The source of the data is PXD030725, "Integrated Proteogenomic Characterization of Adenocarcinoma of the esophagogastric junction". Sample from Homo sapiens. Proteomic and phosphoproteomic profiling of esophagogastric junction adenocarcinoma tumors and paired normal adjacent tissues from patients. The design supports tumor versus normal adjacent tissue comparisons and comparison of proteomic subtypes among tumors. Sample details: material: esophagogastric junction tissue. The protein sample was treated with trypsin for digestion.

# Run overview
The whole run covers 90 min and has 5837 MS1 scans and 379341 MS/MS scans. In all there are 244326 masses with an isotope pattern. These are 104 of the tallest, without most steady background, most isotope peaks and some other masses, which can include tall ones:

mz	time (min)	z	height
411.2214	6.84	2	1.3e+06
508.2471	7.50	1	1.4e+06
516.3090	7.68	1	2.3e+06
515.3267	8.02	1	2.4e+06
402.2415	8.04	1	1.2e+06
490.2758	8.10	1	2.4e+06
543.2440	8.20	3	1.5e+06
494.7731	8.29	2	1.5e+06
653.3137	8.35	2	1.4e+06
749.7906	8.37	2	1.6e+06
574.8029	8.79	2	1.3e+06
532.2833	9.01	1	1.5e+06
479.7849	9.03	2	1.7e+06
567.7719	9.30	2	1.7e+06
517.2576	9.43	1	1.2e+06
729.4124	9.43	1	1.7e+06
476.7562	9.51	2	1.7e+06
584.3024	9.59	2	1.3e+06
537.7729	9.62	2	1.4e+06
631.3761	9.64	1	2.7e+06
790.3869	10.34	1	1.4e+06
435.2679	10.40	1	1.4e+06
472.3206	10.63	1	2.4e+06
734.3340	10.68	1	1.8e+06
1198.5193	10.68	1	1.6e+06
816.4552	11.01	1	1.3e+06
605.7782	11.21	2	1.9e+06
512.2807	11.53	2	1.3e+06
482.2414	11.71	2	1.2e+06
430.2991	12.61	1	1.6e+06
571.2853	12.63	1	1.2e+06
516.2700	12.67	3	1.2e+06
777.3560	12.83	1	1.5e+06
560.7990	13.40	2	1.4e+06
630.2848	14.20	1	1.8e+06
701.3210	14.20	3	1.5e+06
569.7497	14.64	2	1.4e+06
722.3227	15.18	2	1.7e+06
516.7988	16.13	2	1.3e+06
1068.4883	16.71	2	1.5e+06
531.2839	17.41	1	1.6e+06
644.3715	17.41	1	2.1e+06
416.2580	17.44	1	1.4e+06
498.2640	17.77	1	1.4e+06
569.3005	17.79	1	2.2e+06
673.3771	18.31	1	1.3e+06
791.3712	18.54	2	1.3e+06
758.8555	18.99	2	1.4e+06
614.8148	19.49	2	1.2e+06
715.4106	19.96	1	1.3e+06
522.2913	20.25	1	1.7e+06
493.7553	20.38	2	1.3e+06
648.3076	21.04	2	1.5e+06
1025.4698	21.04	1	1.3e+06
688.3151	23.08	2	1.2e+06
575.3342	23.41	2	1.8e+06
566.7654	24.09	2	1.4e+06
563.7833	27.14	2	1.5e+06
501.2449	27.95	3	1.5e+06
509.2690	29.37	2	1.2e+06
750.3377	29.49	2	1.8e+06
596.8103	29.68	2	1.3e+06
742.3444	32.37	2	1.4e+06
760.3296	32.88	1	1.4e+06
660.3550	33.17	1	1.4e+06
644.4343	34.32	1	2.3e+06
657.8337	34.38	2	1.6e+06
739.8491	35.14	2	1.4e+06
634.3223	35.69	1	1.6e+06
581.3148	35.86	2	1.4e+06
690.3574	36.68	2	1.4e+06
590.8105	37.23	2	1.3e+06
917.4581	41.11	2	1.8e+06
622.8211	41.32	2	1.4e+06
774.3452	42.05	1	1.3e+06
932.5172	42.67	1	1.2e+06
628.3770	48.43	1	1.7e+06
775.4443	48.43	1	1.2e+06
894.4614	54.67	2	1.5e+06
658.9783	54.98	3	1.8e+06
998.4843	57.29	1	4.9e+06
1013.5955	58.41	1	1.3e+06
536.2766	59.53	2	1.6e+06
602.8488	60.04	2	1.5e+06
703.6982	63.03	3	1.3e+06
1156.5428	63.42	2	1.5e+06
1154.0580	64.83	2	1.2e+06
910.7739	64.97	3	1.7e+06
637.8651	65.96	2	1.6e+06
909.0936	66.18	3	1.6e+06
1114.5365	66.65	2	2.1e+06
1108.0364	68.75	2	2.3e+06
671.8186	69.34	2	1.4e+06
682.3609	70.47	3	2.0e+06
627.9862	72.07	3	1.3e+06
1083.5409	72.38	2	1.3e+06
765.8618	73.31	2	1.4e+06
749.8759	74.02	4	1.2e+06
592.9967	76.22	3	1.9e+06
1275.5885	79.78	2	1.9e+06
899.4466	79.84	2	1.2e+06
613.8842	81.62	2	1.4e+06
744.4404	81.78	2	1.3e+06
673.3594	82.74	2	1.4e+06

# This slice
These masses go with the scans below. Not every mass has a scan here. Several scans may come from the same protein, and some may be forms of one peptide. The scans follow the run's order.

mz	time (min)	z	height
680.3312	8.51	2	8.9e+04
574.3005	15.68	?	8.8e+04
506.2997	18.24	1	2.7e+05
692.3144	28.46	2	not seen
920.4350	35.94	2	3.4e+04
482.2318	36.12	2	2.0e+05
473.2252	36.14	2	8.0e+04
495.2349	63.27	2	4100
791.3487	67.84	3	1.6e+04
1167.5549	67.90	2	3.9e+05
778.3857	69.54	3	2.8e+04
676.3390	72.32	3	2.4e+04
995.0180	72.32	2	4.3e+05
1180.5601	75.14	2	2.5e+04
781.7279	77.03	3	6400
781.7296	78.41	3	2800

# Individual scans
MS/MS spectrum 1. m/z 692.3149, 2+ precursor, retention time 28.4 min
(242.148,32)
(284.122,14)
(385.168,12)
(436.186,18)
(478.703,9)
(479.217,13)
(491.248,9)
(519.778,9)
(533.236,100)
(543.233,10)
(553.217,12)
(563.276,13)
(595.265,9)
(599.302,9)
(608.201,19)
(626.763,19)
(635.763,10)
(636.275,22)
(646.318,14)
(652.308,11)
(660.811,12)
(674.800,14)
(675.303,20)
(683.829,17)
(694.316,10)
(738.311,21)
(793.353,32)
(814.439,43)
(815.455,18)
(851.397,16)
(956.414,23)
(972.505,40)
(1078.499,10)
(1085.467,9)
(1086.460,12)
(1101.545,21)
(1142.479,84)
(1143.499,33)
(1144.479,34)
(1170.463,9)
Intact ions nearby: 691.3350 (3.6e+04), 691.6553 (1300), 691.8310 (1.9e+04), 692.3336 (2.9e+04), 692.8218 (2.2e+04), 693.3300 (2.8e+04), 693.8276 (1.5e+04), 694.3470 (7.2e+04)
Proposed sequence: IQGEYM(ox)IPC(cam)EK, probability 99%
Protein: Cathepsin D (CTSD, P07339)
Fragment ions:
436.186	y3
533.236	y4
646.318	y5
793.353	y6
956.414	y7
478.703	y7 2+
1085.467	y8
543.233	y8 2+
1142.479	y9
635.763	y10 2+
242.148	b2
738.311	b6
851.397	b7
626.763	y10-H2O 2+

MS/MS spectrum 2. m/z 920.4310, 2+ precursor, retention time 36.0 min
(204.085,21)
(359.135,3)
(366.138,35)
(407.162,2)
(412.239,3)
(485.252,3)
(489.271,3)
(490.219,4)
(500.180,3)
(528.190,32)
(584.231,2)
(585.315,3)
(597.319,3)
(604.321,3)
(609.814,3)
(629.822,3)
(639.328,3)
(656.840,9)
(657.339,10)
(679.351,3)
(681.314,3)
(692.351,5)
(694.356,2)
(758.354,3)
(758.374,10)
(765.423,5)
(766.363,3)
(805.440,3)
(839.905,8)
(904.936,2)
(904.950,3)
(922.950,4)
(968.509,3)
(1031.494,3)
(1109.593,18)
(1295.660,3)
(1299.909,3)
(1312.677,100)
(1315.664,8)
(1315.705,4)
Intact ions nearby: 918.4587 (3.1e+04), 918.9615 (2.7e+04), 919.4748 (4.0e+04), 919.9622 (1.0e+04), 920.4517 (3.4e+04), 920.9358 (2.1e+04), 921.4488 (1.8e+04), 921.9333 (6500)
Proposed sequence: GSLSYLN(HexNAc2Hex2)VTR, probability 90%
Protein: Cathepsin D (CTSD, P07339)
Fragment ions:
489.271	y4
765.423	y6
204.085	HexNAc
366.138	HexHexNAc
528.190	Hex2HexNAc
656.840	Y1 2+
758.374	Y2 2+
1109.593	Y0
1312.677	Y1
657.339	Y1 2+ isotope

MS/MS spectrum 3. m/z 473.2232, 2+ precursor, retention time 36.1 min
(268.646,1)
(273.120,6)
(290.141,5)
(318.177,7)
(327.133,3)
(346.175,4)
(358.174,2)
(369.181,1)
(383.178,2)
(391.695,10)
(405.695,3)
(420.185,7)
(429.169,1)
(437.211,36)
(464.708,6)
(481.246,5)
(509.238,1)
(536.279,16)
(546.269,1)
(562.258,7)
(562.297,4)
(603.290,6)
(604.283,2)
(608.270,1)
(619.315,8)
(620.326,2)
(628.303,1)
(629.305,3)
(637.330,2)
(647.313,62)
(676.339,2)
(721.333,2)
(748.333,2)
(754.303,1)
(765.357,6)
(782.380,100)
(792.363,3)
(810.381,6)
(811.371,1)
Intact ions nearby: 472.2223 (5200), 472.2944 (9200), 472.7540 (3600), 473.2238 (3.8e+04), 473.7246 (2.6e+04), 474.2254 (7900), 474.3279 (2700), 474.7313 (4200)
Proposed sequence: YYT(-h2o)VFDR, probability 90%
Protein: Cathepsin D (CTSD, P07339)
Fragment ions:
290.141	y2
437.211	y3
536.279	y4
268.646	y4 2+
619.315	y5
782.380	y6
391.695	y6 2+
327.133	b2
509.238	b4
273.120	y2-NH3
420.185	y3-NH3
765.357	y6-NH3
383.178	y6-NH3 2+
481.246	a4
464.708	precursor-NH3 2+
346.175	YT(-h2o)V internal

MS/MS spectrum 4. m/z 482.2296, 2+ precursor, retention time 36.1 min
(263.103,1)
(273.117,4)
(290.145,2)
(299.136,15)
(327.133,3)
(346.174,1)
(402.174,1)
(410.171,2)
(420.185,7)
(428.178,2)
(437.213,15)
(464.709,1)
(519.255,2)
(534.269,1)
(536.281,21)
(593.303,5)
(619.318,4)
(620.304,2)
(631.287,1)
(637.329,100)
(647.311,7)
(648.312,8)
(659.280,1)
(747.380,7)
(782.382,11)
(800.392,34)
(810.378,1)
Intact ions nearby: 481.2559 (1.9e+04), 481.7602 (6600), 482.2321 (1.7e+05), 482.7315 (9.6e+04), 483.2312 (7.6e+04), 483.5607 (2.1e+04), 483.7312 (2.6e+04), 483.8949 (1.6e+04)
Against scan 3, this peptide measures about 18.01 Da heavier. Recurring here: scan 3's b2, y2, y3 and y4. Shifted by that mass: scan 3's y5 to 637.329, y6 to 800.392.
Proposed sequence: YYTVFDR, probability 99%
Protein: Cathepsin D (CTSD, P07339)
Fragment ions:
290.145	y2
437.213	y3
536.281	y4
637.329	y5
800.392	y6
327.133	b2
428.178	b3
273.117	y2-NH3
420.185	y3-NH3
519.255	y4-NH3
619.318	y5-H2O
620.304	y5-NH3
782.382	y6-H2O
410.171	b3-H2O
299.136	a2
263.103	FD internal

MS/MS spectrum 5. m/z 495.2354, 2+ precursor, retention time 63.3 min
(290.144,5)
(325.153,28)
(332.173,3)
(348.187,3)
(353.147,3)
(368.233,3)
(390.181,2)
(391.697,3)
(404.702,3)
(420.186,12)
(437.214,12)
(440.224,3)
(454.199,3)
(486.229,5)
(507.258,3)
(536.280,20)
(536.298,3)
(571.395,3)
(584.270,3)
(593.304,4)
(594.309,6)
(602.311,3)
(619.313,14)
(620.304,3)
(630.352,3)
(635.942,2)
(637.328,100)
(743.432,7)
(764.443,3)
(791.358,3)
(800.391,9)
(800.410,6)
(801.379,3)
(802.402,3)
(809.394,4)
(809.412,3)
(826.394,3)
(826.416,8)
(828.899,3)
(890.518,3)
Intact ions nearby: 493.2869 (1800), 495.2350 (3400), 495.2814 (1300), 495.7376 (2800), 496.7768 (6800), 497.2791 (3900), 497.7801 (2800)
Against scan 4, this peptide measures about 26.01 Da heavier. The peaks in common include scan 4's y2, y3, y4, y5 and y6. Shifted by that mass: scan 4's b2 to 353.147, b3 to 454.199.
Proposed sequence: (+26)-YYTVFDR, probability 85%
Protein: Cathepsin D (CTSD, P07339)
Fragment ions:
290.144	y2
437.214	y3
536.280	y4
637.328	y5
800.391	y6
353.147	b2
454.199	b3
420.186	y3-NH3
619.313	y5-H2O
620.304	y5-NH3
391.697	y6-H2O 2+
325.153	a2
486.229	precursor-H2O 2+

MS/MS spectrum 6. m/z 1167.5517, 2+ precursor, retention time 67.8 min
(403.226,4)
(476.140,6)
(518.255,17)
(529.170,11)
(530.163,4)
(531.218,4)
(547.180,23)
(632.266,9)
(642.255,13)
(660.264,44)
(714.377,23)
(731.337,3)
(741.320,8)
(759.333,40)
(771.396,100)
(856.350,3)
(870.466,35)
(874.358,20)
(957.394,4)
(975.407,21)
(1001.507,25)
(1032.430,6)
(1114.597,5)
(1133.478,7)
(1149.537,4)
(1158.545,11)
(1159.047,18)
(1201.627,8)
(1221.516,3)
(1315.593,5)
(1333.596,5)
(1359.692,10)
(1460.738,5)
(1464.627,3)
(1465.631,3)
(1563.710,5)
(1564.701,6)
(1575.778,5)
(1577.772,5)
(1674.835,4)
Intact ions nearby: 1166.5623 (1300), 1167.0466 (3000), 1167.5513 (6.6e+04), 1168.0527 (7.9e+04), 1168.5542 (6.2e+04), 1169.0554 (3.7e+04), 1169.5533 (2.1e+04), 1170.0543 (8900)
Proposed sequence: EGC(cam)EAIVDTGTSLMVGPVDEVR, probability 99%
Protein: Cathepsin D (CTSD, P07339)
Fragment ions:
403.226	y3
518.255	y4
714.377	y6
771.396	y7
870.466	y8
1001.507	y9
1114.597	y10
1201.627	y11
1359.692	y13
1460.738	y14
1575.778	y15
1674.835	y16
476.140	b4
547.180	b5
660.264	b6
759.333	b7
874.358	b8
975.407	b9
1032.430	b10
1133.478	b11
1333.596	b13
1464.627	b14
1563.710	b15
529.170	b5-H2O
642.255	b6-H2O
741.320	b7-H2O
856.350	b8-H2O
957.394	b9-H2O
1315.593	b13-H2O
632.266	a6
731.337	a7
1158.545	precursor-H2O 2+
1159.047	precursor-NH3 2+
1465.631	b14 isotope
1564.701	b15 isotope

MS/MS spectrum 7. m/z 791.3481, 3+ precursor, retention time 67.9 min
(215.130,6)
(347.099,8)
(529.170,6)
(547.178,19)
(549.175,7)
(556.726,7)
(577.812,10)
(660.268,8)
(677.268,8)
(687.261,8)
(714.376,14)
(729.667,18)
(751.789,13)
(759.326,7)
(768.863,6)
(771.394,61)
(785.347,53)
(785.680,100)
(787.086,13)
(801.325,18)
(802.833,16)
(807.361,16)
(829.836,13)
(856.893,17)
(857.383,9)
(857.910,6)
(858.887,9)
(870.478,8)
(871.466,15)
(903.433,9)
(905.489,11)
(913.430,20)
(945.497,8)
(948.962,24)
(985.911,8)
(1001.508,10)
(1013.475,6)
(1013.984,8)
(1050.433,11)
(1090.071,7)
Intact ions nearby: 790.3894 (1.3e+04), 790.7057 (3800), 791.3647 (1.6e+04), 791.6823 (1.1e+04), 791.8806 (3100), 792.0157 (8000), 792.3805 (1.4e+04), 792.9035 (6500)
Proposed sequence: EGC(cam)EAIVDTGTSLMVGPVDEVR + a calcium ion in place of two protons (+37.947 Da) (site open), probability 40%
Protein: Cathepsin D (CTSD, P07339), if the peptide is right
Fragment ions:
714.376	y6
771.394	y7
870.478	y8
1001.508	y9
807.361	y15 2+
856.893	y16 2+
913.430	y17 2+
948.962	y18 2+
1013.475	y19 2+
347.099	b3
547.178	b5
660.268	b6
759.326	b7
529.170	b5-H2O
785.347	precursor-H2O 3+
785.680	precursor-NH3 3+
1013.984	y19 2+ isotope

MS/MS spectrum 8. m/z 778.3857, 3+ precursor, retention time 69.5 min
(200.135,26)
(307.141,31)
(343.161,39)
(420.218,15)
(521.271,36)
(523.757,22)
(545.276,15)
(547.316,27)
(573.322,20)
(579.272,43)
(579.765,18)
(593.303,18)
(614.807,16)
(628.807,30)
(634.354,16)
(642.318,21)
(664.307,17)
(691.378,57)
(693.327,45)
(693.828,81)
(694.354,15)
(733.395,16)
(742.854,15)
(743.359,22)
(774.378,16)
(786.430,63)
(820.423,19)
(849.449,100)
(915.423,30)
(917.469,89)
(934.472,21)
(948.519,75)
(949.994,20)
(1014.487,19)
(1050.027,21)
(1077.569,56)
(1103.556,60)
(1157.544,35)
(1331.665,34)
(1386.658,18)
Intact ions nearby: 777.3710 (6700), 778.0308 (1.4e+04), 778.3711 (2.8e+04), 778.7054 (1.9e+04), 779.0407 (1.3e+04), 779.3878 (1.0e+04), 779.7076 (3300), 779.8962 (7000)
Proposed sequence: AYW(ox)QVHLDQVEVASGLTLC(cam)K, probability 70%
Protein: Cathepsin D (CTSD, P07339), if the peptide is right
Fragment ions:
307.141	y2
521.271	y4
634.354	y5
691.378	y6
849.449	y8
948.519	y9
1077.569	y10
1050.027	y18 2+
664.307	b5
1157.544	b9
579.272	b9 2+
628.807	b10 2+
693.327	b11 2+
742.854	b12 2+
343.161	DQV internal
743.359	b12 2+ isotope

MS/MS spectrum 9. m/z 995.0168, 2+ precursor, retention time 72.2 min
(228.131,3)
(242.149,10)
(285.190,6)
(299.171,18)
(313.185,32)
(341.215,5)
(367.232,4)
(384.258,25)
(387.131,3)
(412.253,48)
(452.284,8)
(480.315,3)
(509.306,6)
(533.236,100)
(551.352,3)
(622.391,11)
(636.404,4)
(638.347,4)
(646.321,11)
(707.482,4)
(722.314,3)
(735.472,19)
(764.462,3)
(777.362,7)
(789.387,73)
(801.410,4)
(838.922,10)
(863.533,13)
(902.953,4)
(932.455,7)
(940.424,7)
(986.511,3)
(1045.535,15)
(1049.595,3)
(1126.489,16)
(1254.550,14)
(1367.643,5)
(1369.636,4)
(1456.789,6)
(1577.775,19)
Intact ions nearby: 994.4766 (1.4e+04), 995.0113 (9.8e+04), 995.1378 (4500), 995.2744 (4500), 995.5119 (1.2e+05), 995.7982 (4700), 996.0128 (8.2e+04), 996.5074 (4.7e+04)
Against scan 1, the neutral mass is about 605.40 Da heavier. Recurring here: scan 1's y4 and y5. Moved by the same mass: that scan's b7 to 1456.789 (b14 here).
Proposed sequence: AIGAVPLIQGEYMIPC(cam)EK, probability 99%
Protein: Cathepsin D (CTSD, P07339)
Fragment ions:
533.236	y4
646.321	y5
777.362	y6
940.424	y7
1126.489	y9
1254.550	y10
1367.643	y11
1577.775	y13
789.387	y13 2+
838.922	y14 2+
902.953	y16 2+
242.149	b3
313.185	b4
412.253	b5
509.306	b6
622.391	b7
735.472	b8
863.533	b9
1049.595	b11
1456.789	b14
285.190	a4
384.258	a5
707.482	a8
986.511	precursor-NH3 2+
299.171	IQG internal
341.215	IGAV internal
387.131	PC(cam)E internal
452.284	PLIQ internal
638.347	PLIQGE internal

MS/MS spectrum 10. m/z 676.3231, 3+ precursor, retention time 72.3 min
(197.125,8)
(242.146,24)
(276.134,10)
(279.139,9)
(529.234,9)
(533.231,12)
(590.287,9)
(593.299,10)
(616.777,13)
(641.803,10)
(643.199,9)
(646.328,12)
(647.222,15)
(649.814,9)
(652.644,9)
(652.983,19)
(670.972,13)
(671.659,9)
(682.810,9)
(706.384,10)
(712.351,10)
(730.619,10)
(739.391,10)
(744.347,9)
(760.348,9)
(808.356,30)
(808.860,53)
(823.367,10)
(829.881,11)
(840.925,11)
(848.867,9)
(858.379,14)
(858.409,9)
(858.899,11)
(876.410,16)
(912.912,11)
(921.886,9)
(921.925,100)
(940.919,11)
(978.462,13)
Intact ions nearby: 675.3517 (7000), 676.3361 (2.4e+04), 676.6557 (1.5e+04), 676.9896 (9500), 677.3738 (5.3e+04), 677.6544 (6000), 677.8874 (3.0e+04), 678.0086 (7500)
Proposed sequence: AIGAVPLIQGEYMIPC(cam)EK, carrying a calcium ion in place of two protons (+37.947 Da) at an undetermined site, probability 40%
Protein: Cathepsin D (CTSD, P07339), if the peptide is right
Fragment ions:
533.231	y4
646.328	y5
808.356	y13 2+
921.925	y16 2+
978.462	y17 2+
652.644	y17 3+
242.146	b3
760.348	y6-NH3
912.912	y16-H2O 2+
652.983	y17 3+ isotope
808.860	y13 2+ isotope

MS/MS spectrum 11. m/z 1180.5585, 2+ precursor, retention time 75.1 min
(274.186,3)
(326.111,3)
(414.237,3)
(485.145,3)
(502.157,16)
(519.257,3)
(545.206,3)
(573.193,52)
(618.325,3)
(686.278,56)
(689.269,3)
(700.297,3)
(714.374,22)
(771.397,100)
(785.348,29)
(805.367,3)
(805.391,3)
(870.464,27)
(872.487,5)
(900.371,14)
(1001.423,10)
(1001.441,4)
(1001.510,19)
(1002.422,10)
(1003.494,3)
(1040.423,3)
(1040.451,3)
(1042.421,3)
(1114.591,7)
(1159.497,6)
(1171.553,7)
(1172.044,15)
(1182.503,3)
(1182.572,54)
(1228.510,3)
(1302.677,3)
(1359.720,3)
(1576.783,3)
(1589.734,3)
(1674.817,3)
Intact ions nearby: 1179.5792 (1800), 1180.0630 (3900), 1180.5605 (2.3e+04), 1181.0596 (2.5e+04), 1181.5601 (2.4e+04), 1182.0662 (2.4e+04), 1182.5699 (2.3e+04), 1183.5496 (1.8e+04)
Against scan 6, this peptide measures about 26.01 Da heavier. Recurring here: that scan's y6, y7, y8, y9, y10 and y16. Moved by the same mass: that scan's b4 to 502.157, b5 to 573.193, b6 to 686.278, b7 to 785.348, b8 to 900.371.
Proposed sequence: (+26)-EGC(cam)EAIVDTGTSLMVGPVDEVR, probability 90%
Protein: Cathepsin D (CTSD, P07339)
Fragment ions:
274.186	y2
714.374	y6
771.397	y7
870.464	y8
1001.510	y9
1114.591	y10
1302.677	y12
1674.817	y16
502.157	b4
573.193	b5
686.278	b6
785.348	b7
900.371	b8
1001.423	b9
1159.497	b11
1589.734	b15
1040.423	b10-H2O
1228.510	b12-H2O
1171.553	precursor-H2O 2+
1172.044	precursor-NH3 2+
1002.422	b9 isotope

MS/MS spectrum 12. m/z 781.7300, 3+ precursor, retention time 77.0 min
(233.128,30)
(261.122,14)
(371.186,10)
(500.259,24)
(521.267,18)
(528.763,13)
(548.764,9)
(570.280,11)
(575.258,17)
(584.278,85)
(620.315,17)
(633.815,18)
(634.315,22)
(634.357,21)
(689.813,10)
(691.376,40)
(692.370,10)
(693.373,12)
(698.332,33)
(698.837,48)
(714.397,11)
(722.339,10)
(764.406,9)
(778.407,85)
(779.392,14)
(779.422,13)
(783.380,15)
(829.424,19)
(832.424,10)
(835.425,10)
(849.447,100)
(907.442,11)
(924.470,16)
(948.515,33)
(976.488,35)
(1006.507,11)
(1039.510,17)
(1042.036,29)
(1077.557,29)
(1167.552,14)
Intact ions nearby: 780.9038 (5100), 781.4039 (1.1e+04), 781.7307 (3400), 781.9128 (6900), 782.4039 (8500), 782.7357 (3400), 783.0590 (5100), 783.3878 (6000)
Proposed sequence: (+26)-AYWQVHLDQVEVASGLTLC(cam)K, probability 60%
Protein: Cathepsin D (CTSD, P07339), if the peptide is right
Fragment ions:
521.267	y4
634.357	y5
691.376	y6
778.407	y7
849.447	y8
948.515	y9
1077.557	y10
835.425	y15 2+
1042.036	y18 2+
261.122	b2
575.258	b4
924.470	b7
1167.552	b9
584.278	b9 2+
633.815	b10 2+
698.332	b11 2+
783.380	b13 2+
832.424	y8-NH3
907.442	b7-NH3
689.813	b11-NH3 2+
233.128	a2
634.315	b10 2+ isotope
698.837	b11 2+ isotope

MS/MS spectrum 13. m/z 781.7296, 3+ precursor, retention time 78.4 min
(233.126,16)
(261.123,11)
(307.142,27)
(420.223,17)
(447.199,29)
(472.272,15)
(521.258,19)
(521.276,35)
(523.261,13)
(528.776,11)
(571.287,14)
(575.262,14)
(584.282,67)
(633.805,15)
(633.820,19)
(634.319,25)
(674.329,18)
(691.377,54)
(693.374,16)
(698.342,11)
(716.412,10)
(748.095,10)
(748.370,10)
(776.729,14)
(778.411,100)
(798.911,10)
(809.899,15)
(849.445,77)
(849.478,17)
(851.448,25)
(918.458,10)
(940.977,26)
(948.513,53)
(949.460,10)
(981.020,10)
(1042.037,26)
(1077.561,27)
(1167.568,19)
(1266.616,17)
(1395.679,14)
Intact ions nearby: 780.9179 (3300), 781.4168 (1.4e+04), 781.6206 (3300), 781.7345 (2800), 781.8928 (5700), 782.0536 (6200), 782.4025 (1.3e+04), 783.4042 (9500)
Proposed sequence: (+26)-AYWQVHLDQVEVASGLTLC(cam)K, probability 80%
Protein: Cathepsin D (CTSD, P07339), if the peptide is right
Fragment ions:
307.142	y2
420.223	y3
521.276	y4
691.377	y6
778.411	y7
849.445	y8
948.513	y9
1077.561	y10
1042.037	y18 2+
261.123	b2
447.199	b3
575.262	b4
674.329	b5
1167.568	b9
584.282	b9 2+
1266.616	b10
633.820	b10 2+
1395.679	b11
698.342	b11 2+
233.126	a2
634.319	b10 2+ isotope

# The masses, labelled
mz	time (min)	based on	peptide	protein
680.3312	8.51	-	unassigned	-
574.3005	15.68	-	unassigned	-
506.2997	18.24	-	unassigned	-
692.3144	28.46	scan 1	IQGEYM(ox)IPC(cam)EK	CTSD
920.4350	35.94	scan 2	GSLSYLN(HexNAc2Hex2)VTR	CTSD
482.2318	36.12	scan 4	YYTVFDR	CTSD
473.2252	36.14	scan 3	YYT(-h2o)VFDR	CTSD
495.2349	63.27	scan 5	(+26)-YYTVFDR	CTSD
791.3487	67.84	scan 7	EGC(cam)EAIVDTGTSLMVGPVDEVR plus a calcium ion in place of two protons (+37.947 Da), site not determined (only a guess)	CTSD, if the peptide is right
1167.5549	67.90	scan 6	EGC(cam)EAIVDTGTSLMVGPVDEVR	CTSD
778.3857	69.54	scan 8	AYW(ox)QVHLDQVEVASGLTLC(cam)K (uncertain)	CTSD, if the peptide is right
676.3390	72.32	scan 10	AIGAVPLIQGEYMIPC(cam)EK with a calcium ion in place of two protons (+37.947 Da) (unlocalised) (only a guess)	CTSD, if the peptide is right
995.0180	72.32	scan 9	AIGAVPLIQGEYMIPC(cam)EK	CTSD
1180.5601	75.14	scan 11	(+26)-EGC(cam)EAIVDTGTSLMVGPVDEVR	CTSD
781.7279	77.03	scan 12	(+26)-AYWQVHLDQVEVASGLTLC(cam)K (uncertain)	CTSD, if the peptide is right
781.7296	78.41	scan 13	(+26)-AYWQVHLDQVEVASGLTLC(cam)K (uncertain)	CTSD, if the peptide is right

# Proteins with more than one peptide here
- Scans 1, 2, 3, 4, 5, 6, 9 and 11: 5 peptides of Cathepsin D (CTSD, P07339). These scans cover residues 257-266, 288-309, 314-331 and 393-399 of its 412 residues. Scans 7, 8, 10, 12 and 13 may belong here too.